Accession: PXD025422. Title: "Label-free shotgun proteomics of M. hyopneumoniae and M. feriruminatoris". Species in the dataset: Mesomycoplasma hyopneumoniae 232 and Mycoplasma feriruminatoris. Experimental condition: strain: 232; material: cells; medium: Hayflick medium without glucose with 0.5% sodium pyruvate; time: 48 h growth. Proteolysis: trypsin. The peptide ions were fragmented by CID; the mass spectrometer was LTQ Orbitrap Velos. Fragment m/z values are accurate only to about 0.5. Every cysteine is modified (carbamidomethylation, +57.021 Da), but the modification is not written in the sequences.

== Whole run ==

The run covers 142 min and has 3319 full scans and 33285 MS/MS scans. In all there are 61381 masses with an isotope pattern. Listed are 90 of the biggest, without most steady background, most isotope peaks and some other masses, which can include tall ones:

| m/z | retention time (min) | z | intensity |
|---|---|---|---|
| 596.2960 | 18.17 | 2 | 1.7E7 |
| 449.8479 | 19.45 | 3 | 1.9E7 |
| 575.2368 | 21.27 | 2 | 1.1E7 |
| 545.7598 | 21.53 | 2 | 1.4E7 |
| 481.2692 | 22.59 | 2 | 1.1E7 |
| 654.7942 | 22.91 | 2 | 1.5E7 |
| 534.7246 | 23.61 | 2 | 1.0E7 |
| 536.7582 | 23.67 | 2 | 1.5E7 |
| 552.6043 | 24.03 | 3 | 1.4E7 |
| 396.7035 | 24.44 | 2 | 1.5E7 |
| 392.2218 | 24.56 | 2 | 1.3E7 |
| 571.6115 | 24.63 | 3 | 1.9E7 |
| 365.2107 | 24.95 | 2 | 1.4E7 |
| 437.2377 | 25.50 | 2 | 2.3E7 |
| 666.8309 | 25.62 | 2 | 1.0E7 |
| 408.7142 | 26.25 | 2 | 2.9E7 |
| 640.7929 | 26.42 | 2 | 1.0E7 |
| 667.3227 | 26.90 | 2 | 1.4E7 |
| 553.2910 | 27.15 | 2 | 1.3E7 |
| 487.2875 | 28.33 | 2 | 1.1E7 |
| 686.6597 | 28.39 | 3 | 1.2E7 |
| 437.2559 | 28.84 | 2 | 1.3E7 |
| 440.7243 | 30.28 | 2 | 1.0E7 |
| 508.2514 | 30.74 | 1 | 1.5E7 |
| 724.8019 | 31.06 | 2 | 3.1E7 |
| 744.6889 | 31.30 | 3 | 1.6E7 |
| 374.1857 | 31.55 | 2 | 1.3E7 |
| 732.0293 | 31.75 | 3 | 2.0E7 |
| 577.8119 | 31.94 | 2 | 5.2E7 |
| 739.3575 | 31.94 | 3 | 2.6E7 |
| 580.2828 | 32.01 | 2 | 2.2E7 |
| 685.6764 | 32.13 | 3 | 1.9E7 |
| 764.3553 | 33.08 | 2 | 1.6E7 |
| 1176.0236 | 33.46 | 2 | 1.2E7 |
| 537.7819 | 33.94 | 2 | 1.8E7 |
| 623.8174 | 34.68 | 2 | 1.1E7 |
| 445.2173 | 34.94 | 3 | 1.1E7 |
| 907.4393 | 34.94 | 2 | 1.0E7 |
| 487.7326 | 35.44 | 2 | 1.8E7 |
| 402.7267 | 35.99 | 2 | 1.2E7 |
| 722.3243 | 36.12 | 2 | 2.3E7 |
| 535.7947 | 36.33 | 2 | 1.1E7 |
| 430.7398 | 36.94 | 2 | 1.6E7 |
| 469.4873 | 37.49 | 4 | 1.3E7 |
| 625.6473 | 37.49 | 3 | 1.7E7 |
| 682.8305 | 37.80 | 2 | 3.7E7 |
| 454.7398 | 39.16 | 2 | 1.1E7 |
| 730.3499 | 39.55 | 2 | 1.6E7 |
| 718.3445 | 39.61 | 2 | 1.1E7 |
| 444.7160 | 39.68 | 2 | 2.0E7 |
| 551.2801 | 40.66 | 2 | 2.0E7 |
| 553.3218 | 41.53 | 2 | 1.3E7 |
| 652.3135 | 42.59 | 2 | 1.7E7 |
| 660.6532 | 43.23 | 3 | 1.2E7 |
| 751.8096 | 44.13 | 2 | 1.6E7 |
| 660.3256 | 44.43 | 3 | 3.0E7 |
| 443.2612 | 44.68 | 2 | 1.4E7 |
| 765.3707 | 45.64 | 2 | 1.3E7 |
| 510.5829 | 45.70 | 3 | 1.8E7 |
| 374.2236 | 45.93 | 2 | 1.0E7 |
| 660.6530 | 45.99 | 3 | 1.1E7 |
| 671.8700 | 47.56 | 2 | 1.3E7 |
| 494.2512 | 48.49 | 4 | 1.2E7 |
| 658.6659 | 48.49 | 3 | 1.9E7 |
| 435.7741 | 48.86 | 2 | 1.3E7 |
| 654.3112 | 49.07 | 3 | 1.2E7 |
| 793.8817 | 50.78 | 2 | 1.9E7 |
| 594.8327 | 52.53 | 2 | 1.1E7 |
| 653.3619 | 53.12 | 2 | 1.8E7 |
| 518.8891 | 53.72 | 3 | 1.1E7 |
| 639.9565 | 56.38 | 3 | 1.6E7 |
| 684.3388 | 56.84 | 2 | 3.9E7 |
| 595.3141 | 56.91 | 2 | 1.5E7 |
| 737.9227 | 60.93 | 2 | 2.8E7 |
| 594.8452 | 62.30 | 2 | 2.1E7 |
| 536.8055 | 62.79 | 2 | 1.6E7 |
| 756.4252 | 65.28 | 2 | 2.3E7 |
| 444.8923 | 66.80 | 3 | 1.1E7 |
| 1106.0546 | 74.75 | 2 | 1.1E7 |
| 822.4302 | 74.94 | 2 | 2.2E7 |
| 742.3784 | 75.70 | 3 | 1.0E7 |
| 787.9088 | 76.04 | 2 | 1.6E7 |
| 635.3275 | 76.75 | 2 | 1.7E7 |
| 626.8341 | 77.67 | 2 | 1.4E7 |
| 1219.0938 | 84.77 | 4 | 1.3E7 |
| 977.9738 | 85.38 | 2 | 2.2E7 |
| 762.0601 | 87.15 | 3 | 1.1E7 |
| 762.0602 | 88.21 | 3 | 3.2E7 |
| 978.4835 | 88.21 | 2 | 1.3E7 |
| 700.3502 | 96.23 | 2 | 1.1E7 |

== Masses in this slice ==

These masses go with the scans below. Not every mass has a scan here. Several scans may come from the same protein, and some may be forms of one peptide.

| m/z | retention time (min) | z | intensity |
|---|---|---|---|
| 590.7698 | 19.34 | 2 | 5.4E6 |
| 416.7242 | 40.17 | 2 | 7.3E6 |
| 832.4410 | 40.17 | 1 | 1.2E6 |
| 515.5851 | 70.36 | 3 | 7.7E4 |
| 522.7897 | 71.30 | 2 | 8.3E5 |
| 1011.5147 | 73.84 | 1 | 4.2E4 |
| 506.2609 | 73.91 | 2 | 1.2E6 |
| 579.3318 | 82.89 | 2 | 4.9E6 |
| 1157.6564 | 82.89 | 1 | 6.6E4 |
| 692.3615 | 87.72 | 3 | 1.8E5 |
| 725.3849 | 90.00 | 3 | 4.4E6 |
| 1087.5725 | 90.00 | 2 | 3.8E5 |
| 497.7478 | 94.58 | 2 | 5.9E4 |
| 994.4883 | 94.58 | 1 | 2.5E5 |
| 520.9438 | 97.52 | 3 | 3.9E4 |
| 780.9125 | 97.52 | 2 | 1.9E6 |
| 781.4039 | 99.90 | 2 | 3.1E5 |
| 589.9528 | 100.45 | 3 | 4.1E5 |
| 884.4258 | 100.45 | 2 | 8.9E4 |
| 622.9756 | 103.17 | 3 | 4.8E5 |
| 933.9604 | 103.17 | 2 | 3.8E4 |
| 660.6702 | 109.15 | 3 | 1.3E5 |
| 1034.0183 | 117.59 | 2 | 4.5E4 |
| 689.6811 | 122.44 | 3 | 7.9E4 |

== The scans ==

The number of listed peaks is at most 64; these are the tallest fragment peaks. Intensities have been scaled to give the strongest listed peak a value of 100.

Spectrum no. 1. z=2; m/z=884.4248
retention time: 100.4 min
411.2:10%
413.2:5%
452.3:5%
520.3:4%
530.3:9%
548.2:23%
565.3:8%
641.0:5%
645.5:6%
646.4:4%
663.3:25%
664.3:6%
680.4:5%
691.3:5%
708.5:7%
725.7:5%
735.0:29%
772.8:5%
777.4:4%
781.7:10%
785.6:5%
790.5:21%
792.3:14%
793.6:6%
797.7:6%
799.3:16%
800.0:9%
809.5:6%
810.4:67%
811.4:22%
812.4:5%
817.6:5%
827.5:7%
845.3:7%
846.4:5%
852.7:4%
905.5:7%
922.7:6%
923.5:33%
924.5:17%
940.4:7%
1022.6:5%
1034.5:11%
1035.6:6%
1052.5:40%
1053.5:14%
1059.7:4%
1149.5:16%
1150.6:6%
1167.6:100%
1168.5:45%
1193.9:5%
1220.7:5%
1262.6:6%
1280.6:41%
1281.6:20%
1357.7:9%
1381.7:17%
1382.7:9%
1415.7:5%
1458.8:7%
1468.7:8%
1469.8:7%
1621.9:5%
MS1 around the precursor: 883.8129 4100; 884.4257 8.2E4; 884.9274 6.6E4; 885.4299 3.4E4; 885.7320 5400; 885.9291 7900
Peak assignments:
y3 411.2
y4 548.2
y5 663.3
y6 810.4
y7 923.5
y8 1052.5
y9 1167.6
y10 1280.6
y10(2+) 641.0
y11 1381.7
y11(2+) 691.3
y12 1468.7
y12(2+) 735.0
y13(2+) 799.3
b8 845.3
b11 1220.7
b12 1357.7
y4-H2O 530.3
y6-H2O 792.3
y7-H2O 905.5
y8-H2O 1034.5
y9-H2O 1149.5
y10-H2O 1262.6
y13-H2O(2+) 790.5
b8-H2O 827.5
b9-H2O 940.4
y5 iso1 664.3
y6 iso1 811.4
b8 iso1 846.4
y7 iso1 924.5
y8-H2O iso1 1035.6
y8 iso1 1053.5
y9-H2O iso1 1150.6
y9 iso1 1168.5
y10 iso1 1281.6
y11 iso1 1382.7
y12 iso1 1469.8
Likeliest peptide: GLESTIDEIFDHTYK
How sure: confident, 99%

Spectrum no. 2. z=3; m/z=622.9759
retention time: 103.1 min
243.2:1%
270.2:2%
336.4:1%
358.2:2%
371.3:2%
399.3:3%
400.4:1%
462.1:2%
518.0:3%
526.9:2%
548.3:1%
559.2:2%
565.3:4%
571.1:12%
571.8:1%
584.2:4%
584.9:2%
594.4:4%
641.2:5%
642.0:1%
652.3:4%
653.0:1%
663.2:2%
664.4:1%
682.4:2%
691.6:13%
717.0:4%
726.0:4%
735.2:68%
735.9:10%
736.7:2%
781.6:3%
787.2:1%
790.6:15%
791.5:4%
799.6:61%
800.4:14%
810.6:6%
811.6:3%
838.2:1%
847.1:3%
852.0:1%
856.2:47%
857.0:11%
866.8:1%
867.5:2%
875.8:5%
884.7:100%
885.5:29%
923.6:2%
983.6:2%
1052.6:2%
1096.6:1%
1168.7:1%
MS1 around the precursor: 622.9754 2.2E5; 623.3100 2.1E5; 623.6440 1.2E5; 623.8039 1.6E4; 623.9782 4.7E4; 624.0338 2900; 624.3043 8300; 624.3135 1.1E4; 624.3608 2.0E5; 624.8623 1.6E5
Relative to scan 1, the neutral mass is about 99.07 Da heavier. Shared peaks include that scan's y6, y10(2+), y11(2+), y12(2+) and y13(2+).
Peak assignments:
y6 810.6
y8(2+) 526.9
y10(2+) 641.2
y11(2+) 691.6
y12(2+) 735.2
y13(2+) 799.6
y14(2+) 856.2
y14(3+) 571.1
y15(2+) 884.7
y12-H2O(2+) 726.0
y13-H2O(2+) 790.6
y14-H2O(2+) 847.1
y6 iso1 811.6
Likeliest peptide: VGLESTIDEIFDHTYK
How sure: confident, 99%

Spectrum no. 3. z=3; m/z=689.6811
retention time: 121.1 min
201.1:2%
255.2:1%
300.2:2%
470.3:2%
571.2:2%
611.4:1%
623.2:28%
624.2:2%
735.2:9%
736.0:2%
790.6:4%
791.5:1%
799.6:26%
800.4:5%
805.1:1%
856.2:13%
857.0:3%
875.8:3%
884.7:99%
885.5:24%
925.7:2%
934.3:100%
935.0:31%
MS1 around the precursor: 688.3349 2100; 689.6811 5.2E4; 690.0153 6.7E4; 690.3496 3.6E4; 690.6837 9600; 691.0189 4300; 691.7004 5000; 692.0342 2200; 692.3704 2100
Compared with scan 2, the neutral mass is about 200.12 Da heavier. Shared peaks include scan 2's y12(2+), y13(2+), y14(2+) and y15(2+).
Peak assignments:
y12(2+) 735.2
y13(2+) 799.6
y14(2+) 856.2
y15(2+) 884.7
y16(2+) 934.3
y16(3+) 623.2
b2 201.1
b3 300.2
b5 470.3
y13-H2O(2+) 790.6
Likeliest peptide: SLVGLESTIDEIFDHTYK
How sure: probable, 90%

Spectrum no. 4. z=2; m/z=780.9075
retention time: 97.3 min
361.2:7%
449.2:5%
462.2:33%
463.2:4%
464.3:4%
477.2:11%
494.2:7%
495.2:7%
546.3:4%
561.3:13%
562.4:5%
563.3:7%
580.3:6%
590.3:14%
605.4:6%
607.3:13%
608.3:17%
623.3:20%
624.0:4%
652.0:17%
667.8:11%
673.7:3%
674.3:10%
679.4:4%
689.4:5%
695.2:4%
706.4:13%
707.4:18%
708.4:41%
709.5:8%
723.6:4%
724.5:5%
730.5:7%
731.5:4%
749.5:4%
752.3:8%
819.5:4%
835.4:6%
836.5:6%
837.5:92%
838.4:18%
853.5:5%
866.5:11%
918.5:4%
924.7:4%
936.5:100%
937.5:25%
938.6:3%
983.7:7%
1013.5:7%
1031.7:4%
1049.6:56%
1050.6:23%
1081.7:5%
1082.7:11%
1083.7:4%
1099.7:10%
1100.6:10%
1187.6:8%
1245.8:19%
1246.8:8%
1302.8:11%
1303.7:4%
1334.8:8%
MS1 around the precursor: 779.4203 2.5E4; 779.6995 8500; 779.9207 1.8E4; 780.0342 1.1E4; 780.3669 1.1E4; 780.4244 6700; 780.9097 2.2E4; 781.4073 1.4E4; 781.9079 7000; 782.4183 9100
Peak assignments:
y2 361.2
y3 462.2
y4 561.3
y5 708.4
y6 837.5
y7 936.5
y8 1049.6
y10 1245.8
y10(2+) 623.3
y11 1302.8
y11(2+) 652.0
b8 724.5
b9 853.5
b11 1099.7
y6-H2O 819.5
y7-H2O 918.5
y8-H2O 1031.7
b6-H2O 494.2
b6-NH3 495.2
b7-H2O 607.3
b7-NH3 608.3
b8-H2O 706.4
b8-NH3 707.4
b9-H2O 835.4
b11-H2O 1081.7
y3 iso1 463.2
y4 iso1 562.4
y5 iso1 709.5
y6 iso1 838.4
y7 iso1 937.5
y8 iso1 1050.6
y10 iso1 1246.8
y11 iso1 1303.7
Likeliest peptide: SGNGPVLVEFVTWR
How sure: probable, 90%

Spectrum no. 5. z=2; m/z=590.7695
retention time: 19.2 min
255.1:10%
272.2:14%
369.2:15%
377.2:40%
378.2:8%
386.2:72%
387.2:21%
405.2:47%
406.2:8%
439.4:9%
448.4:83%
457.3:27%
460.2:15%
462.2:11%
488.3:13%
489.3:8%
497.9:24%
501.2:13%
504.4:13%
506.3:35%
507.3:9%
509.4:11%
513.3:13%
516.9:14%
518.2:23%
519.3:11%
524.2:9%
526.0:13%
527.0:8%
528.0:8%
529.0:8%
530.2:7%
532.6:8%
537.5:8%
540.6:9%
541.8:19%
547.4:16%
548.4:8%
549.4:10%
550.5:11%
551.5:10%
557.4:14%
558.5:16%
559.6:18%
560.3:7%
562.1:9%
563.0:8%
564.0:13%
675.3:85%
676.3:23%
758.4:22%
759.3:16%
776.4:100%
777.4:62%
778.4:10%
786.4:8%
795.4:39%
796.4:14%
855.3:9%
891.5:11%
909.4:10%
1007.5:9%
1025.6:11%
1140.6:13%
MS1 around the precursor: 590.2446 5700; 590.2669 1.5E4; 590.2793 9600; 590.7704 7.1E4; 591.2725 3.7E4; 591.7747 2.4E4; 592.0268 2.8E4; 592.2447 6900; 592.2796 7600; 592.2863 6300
Peak assignments:
y2 272.2
y3 386.2
y4 501.2
y6 675.3
y7 776.4
y8(2+) 457.3
b4 405.2
b5 506.3
b8 795.4
b9 909.4
y2-NH3 255.1
y3-NH3 369.2
y7-H2O 758.4
y8-H2O(2+) 448.4
b5-H2O 488.3
b9-H2O 891.5
a4 377.2
b4 iso1 406.2
b5 iso1 507.3
y6 iso1 676.3
y7 iso1 777.4
b8 iso1 796.4
Likeliest peptide: [-17.0265]-QGVHTSSDNPR
How sure: confident, 99%

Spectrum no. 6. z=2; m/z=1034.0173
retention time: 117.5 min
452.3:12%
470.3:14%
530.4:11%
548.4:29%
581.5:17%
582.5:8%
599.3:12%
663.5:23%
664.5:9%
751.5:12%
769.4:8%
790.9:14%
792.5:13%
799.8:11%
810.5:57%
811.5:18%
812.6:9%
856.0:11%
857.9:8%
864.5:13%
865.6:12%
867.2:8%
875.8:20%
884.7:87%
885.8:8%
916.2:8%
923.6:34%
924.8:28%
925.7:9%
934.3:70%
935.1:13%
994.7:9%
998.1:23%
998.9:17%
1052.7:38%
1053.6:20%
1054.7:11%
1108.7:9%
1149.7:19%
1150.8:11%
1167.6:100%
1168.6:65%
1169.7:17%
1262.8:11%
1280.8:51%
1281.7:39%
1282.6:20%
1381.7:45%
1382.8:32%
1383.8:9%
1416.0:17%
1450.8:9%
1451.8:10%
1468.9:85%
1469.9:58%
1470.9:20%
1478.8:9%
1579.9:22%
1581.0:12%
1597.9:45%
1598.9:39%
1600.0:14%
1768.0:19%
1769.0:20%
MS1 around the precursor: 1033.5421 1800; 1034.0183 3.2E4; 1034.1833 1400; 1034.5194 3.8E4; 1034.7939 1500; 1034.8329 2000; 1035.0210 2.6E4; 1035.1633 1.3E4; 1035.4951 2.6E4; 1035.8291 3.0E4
The same neutral mass as scan 3, at another charge, but 4 min earlier. Recurring here: scan 3's b5, y14(2+), y15(2+) and y16(2+).
Peak assignments:
y4 548.4
y5 663.5
y6 810.5
y7 923.6
y8 1052.7
y9 1167.6
y10 1280.8
y11 1381.7
y12 1468.9
y13 1597.9
y14(2+) 856.0
y15 1768.0
y15(2+) 884.7
y16(2+) 934.3
b5 470.3
b6 599.3
y4-H2O 530.4
y6-H2O 792.5
y12-H2O 1450.8
y12-NH3 1451.8
y13-H2O 1579.9
b6-H2O 581.5
b8-H2O 769.4
b6-H2O iso1 582.5
y5 iso1 664.5
y6 iso1 811.5
y8 iso1 1053.6
y9 iso1 1168.6
y10 iso1 1281.7
y11 iso1 1382.8
y12 iso1 1469.9
y13-H2O iso1 1581.0
y13 iso1 1598.9
y15 iso1 1769.0
Likeliest peptide: SLVGLESTIDEIFDHTYK
How sure: confident, 99%

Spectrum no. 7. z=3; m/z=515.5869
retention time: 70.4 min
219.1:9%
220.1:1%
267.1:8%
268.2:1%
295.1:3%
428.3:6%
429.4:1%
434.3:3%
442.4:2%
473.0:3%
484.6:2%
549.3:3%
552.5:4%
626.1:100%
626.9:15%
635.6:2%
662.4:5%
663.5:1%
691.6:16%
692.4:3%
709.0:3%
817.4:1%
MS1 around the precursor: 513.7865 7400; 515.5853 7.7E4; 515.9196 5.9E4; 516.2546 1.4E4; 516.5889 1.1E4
Peak assignments:
y4 434.3
y5 549.3
y6 662.4
y10(2+) 552.5
y11(2+) 626.1
y12(2+) 691.6
b2 295.1
a2 267.1
y6 iso1 663.5
Likeliest peptide: YMFDRGILDSAEK
How sure: confident, 99%

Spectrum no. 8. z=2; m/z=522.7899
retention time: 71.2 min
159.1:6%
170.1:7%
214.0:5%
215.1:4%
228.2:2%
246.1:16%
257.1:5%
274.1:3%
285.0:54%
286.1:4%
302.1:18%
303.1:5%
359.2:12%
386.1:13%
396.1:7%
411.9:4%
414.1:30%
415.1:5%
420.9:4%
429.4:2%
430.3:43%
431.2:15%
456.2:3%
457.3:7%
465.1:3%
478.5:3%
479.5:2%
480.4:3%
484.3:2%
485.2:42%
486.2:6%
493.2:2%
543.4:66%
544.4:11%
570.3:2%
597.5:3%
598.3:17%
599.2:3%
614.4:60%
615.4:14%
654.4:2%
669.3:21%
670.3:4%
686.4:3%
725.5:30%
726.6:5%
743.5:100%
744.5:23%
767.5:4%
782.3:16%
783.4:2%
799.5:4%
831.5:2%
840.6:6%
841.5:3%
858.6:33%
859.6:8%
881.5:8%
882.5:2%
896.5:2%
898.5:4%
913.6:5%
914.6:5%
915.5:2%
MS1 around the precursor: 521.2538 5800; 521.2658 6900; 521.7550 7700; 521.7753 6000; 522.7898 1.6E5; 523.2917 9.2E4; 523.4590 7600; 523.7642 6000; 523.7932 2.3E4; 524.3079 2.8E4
Peak assignments:
y2 246.1
y3 359.2
y4 430.3
y5 543.4
y6 614.4
y7 743.5
y8 858.6
b2 302.1
b6 686.4
b7 799.5
b8 898.5
y2-H2O 228.2
y7-H2O 725.5
y8-H2O 840.6
b5-NH3 598.3
b7-NH3 782.3
a2 274.1
y5 iso1 544.4
b5-NH3 iso1 599.2
y6 iso1 615.4
y7-H2O iso1 726.6
y7 iso1 744.5
b7-NH3 iso1 783.4
y8 iso1 859.6
Likeliest peptide: WDEALAIVK
How sure: confident, 99%

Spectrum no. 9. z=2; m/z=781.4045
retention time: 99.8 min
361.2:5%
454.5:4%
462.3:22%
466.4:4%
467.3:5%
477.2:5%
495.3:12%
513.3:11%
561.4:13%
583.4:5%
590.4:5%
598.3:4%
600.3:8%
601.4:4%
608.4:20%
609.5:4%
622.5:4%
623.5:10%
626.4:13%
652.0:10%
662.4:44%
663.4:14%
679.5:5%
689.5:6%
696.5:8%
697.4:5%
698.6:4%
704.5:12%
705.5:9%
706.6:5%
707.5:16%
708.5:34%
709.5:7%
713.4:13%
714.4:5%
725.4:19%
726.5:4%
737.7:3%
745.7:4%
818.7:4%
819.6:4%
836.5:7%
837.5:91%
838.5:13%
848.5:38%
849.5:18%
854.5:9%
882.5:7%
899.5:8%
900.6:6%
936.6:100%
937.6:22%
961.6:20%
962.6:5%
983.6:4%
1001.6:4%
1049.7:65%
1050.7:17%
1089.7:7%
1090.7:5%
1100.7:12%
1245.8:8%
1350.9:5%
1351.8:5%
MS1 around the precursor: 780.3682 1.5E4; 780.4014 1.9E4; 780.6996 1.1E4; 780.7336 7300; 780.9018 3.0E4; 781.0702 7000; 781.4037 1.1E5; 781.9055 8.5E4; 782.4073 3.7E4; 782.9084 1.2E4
Relative to scan 4, the neutral mass is about 0.99 Da heavier. Shared peaks include scan 4's y4, y5, y6, y7, y8, y10, y10(2+) and y11(2+).
Peak assignments:
y2 361.2
y3 462.3
y4 561.4
y5 708.5
y6 837.5
y7 936.6
y8 1049.7
y10 1245.8
y10(2+) 623.5
y11(2+) 652.0
b6 513.3
b7 626.4
b8 725.4
b9 854.5
b10 1001.6
b11 1100.7
b6-H2O 495.3
b7-H2O 608.4
b8-H2O 707.5
b9-H2O 836.5
b10-H2O 983.6
b8 iso1 726.5
y6 iso1 838.5
y7 iso1 937.6
y8 iso1 1050.7
Likeliest peptide: SGN[+0.9840]GPVLVEFVTWR
How sure: confident, 98%

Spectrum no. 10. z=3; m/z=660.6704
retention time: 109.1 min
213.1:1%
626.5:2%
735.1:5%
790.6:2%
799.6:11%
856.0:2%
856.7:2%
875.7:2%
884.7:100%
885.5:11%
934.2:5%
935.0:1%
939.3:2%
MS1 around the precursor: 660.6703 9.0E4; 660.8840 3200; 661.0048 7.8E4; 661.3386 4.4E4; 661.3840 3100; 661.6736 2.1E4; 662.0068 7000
Against scan 3, the neutral mass is about 87.03 Da lighter. The peaks in common include that scan's y12(2+), y13(2+), y15(2+) and y16(2+). Moved by the same mass: that scan's b3 to 213.1 (b2 here).
Peak assignments:
y12(2+) 735.1
y13(2+) 799.6
y15(2+) 884.7
y16(2+) 934.2
b2 213.1
y13-H2O(2+) 790.6
y15-H2O(2+) 875.7
Likeliest peptide: LVGLESTIDEIFDHTYK
How sure: probable, 90%

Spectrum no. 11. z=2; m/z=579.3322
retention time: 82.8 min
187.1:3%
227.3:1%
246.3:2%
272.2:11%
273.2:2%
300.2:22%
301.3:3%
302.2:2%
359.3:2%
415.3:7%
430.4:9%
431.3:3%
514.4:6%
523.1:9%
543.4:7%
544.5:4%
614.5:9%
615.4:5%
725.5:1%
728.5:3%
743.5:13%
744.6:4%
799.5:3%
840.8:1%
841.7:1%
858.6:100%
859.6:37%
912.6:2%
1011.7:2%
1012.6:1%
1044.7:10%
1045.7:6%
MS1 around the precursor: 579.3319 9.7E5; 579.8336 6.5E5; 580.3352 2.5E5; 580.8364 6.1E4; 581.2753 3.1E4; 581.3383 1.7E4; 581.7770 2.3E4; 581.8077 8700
Compared with scan 8, the neutral mass is about 113.08 Da heavier. The peaks in common include that scan's y2, y3, y4, y5, y6, y7 and y8. Shifted by that mass: scan 8's b2 to 415.3 (b3 here), b6 to 799.5 (b7 here), b7 to 912.6 (b8 here), b8 to 1011.7 (b9 here).
Peak assignments:
y2 246.3
y3 359.3
y4 430.4
y5 543.4
y6 614.5
y7 743.5
y8 858.6
y9 1044.7
y9(2+) 523.1
b2 300.2
b3 415.3
b5 615.4
b6 728.5
b7 799.5
b8 912.6
b9 1011.7
a2 or y5(2+) 272.2
y4 iso1 431.3
y7 iso1 744.6
y8 iso1 859.6
b9 iso1 1012.6
y9 iso1 1045.7
Likeliest peptide: IWDEALAIVK
How sure: confident, 99%

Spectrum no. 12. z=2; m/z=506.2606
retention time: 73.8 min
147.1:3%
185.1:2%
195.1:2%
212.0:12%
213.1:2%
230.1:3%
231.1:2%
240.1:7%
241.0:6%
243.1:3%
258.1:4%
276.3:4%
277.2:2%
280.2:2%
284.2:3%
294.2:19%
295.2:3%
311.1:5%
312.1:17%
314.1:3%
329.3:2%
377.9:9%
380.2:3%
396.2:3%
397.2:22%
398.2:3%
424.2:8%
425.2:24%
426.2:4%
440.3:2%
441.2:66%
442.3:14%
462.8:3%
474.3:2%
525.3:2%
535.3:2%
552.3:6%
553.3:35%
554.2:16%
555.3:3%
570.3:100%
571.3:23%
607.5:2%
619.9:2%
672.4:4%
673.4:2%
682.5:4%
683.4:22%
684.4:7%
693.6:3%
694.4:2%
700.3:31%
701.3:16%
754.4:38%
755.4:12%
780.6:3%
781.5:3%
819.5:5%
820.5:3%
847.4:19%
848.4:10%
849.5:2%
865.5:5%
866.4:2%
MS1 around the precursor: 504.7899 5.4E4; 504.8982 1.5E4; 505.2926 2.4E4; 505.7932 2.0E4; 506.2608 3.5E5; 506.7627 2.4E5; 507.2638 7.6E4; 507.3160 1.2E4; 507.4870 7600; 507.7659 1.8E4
Peak assignments:
y1 147.1
y2 294.2
y3 441.2
y4 570.3
y5 683.4
y6 754.4
y6(2+) 377.9
b2 258.1
b3 329.3
b5 571.3
y2-H2O 276.3
y4-H2O 552.3
b2-H2O 240.1
b3-H2O 311.1
b3-NH3 312.1
b4-NH3 425.2
b6-H2O 700.3
b7-H2O 847.4
a2 230.1
b5-H2O or y4-NH3 553.3
b4-NH3 iso1 426.2
y5 iso1 684.4
y6 iso1 755.4
Likeliest peptide: QEALEFFK
How sure: confident, 99%

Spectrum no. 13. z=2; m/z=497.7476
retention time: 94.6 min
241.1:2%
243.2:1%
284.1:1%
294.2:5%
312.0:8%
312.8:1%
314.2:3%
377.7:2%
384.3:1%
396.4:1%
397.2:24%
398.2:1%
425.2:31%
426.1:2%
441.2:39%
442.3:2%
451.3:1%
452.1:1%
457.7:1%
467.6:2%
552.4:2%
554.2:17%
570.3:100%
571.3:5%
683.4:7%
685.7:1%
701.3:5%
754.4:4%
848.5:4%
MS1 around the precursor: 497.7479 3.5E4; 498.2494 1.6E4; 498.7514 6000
Relative to scan 12, the neutral mass is about 17.03 Da lighter. Recurring here: scan 12's y3, y4, y5 and y6. Shifted by that mass: scan 12's b3 to 312.0, b5 to 554.2.
Peak assignments:
y3 441.2
y4 570.3
y5 683.4
y6 754.4
b3 312.0
b4 425.2
b5 554.2
b6 701.3
b7 848.5
y4-H2O 552.4
a4 397.2
b4 iso1 426.1
y3 iso1 442.3
y4 iso1 571.3
Likeliest peptide: [-17.0265]-QEALEFFK
How sure: confident, 99%

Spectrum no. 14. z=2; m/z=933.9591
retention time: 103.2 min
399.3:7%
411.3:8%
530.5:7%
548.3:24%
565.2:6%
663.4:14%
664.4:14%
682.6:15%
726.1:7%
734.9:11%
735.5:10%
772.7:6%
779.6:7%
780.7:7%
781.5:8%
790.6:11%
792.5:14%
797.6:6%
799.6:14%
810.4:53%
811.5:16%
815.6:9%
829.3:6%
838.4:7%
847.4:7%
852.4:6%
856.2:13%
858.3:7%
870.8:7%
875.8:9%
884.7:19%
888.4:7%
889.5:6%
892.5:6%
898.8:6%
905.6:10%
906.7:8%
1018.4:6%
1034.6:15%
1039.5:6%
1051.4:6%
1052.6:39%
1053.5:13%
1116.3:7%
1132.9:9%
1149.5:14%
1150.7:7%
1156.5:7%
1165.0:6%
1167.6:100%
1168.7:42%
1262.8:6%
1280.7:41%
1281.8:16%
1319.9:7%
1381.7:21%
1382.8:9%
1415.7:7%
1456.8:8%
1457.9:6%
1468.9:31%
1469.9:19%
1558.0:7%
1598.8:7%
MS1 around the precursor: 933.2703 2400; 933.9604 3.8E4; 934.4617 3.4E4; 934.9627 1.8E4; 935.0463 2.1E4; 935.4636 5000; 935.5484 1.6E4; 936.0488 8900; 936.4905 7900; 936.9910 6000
Same neutral mass as scan 2, in a different charge state and at about the same time. Recurring here: scan 2's y6, y12(2+), y13(2+), y14(2+) and y15(2+).
Peak assignments:
y3 411.3
y4 548.3
y5 663.4
y6 810.4
y8 1052.6
y9 1167.6
y10 1280.7
y11 1381.7
y12 1468.9
y12(2+) 734.9
y13(2+) 799.6
y14(2+) 856.2
y15(2+) 884.7
b4 399.3
b8 815.6
b13 1456.8
y6-H2O 792.5
y7-H2O 905.6
y8-H2O 1034.6
y9-H2O 1149.5
y10-H2O 1262.8
y13-H2O(2+) 790.6
b8-H2O 797.6
b10-H2O 1039.5
y6 iso1 811.5
y8 iso1 1053.5
y9 iso1 1168.7
y10 iso1 1281.8
y11 iso1 1382.8
b13 iso1 1457.9
y12 iso1 1469.9
Likeliest peptide: VGLESTIDEIFDHTYK
How sure: confident, 99%

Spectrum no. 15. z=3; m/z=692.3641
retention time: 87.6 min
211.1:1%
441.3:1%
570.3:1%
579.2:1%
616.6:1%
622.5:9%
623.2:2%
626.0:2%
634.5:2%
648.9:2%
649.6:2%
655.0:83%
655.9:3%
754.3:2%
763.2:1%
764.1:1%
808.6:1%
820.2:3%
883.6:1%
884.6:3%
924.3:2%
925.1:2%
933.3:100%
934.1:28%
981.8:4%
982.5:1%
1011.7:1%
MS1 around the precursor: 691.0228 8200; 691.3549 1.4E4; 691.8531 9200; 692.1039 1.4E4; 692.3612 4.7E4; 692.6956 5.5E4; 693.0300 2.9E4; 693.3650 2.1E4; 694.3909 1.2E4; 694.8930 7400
Peak assignments:
y10(2+) 634.5
y13(2+) 820.2
y14(2+) 884.6
y15(2+) 933.3
y15(3+) 622.5
y16(2+) 981.8
y16(3+) 655.0
Likeliest peptide: LPPELEEQKQEALEFFK
How sure: confident, 99%

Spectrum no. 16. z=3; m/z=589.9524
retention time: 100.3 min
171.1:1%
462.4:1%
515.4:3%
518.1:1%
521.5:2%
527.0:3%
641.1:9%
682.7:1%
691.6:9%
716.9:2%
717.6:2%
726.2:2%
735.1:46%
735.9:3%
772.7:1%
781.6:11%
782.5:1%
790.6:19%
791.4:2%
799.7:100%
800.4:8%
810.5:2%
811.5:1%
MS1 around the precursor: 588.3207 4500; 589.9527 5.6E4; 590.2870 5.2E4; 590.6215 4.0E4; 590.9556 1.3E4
Same neutral mass as scan 1, at another charge and at about the same time. The peaks in common include that scan's y6, y10(2+), y11(2+), y12(2+) and y13(2+).
Peak assignments:
y6 810.5
y8(2+) 527.0
y10(2+) 641.1
y11(2+) 691.6
y12(2+) 735.1
y13(2+) 799.7
y13-H2O(2+) 790.6
y6 iso1 811.5
Likeliest peptide: GLESTIDEIFDHTYK
How sure: confident, 99%

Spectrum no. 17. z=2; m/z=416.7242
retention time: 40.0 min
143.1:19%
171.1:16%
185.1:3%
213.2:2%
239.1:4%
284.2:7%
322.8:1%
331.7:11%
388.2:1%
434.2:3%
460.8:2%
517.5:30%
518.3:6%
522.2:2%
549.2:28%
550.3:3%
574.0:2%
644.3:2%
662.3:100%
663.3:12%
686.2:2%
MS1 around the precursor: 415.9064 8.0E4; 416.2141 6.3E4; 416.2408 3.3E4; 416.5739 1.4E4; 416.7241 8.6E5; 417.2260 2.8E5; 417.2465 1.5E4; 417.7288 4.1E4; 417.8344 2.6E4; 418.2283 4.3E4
Compared with scan 7, this peptide measures about 712.31 Da lighter. The peaks in common include that scan's y4, y5 and y6.
Peak assignments:
y4 434.2
y5 549.2
y6 662.3
y6(2+) 331.7
b2 171.1
b3 284.2
b7 686.2
y6-H2O 644.3
a2 143.1
y5 iso1 550.3
y6 iso1 663.3
Likeliest peptide: GILDSAEK
How sure: confident, 99%

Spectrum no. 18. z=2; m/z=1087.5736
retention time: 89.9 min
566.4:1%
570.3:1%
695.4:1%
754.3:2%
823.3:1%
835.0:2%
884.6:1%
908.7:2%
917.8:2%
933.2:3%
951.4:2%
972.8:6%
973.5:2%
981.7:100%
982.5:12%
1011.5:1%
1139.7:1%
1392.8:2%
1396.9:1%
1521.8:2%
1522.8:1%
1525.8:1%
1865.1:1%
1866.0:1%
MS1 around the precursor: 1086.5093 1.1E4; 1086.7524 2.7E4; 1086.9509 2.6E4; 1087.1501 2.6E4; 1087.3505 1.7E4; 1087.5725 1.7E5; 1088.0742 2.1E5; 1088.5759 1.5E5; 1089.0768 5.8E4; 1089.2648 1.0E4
Peak assignments:
y4 570.3
y8 1011.5
y15(2+) 933.2
y16(2+) 981.7
y16-H2O(2+) 972.8
Likeliest peptide: VLPPELEEQKQEALEFFK
How sure: confident, 99%

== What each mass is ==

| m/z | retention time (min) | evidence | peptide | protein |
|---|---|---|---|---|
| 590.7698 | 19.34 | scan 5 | [-17.0265]-QGVHTSSDNPR | pdhA |
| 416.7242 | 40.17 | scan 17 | GILDSAEK | pdhA |
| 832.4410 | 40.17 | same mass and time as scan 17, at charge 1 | GILDSAEK | pdhA |
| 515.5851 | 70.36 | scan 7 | YMFDRGILDSAEK | pdhA |
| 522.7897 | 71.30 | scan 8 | WDEALAIVK | pdhA |
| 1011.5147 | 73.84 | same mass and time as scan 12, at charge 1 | QEALEFFK | pdhA |
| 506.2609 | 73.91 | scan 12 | QEALEFFK | pdhA |
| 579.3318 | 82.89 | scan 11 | IWDEALAIVK | pdhA |
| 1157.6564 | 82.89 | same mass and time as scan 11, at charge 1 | IWDEALAIVK | pdhA |
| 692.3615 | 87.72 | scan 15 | LPPELEEQKQEALEFFK | pdhA |
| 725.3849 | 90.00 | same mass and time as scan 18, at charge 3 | VLPPELEEQKQEALEFFK | pdhA |
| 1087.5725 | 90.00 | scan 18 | VLPPELEEQKQEALEFFK | pdhA |
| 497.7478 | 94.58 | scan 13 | [-17.0265]-QEALEFFK | pdhA |
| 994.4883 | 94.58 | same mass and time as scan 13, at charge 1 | [-17.0265]-QEALEFFK | pdhA |
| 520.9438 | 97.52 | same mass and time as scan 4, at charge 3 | SGNGPVLVEFVTWR | pdhA |
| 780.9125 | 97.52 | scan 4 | SGNGPVLVEFVTWR | pdhA |
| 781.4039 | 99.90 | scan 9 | SGN[+0.9840]GPVLVEFVTWR | pdhA |
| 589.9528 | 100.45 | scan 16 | GLESTIDEIFDHTYK | pdhA |
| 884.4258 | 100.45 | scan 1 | GLESTIDEIFDHTYK | pdhA |
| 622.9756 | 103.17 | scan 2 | VGLESTIDEIFDHTYK | pdhA |
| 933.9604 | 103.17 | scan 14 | VGLESTIDEIFDHTYK | pdhA |
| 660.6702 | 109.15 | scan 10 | LVGLESTIDEIFDHTYK | pdhA |
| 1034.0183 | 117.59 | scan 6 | SLVGLESTIDEIFDHTYK | pdhA |
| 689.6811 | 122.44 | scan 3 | SLVGLESTIDEIFDHTYK | pdhA |

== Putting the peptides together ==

- Scans 1, 2, 3, 4, 5, 6, 7, 8, 9, 10, 11, 12, 13, 14, 15, 16, 17 and 18: 13 peptides of Pyruvate dehydrogenase E1 component subunit alpha (pdhA, Q601D7, Mesomycoplasma hyopneumoniae). These scans cover residues 259-283, 306-318, 321-330 and 336-371 of its 374 residues.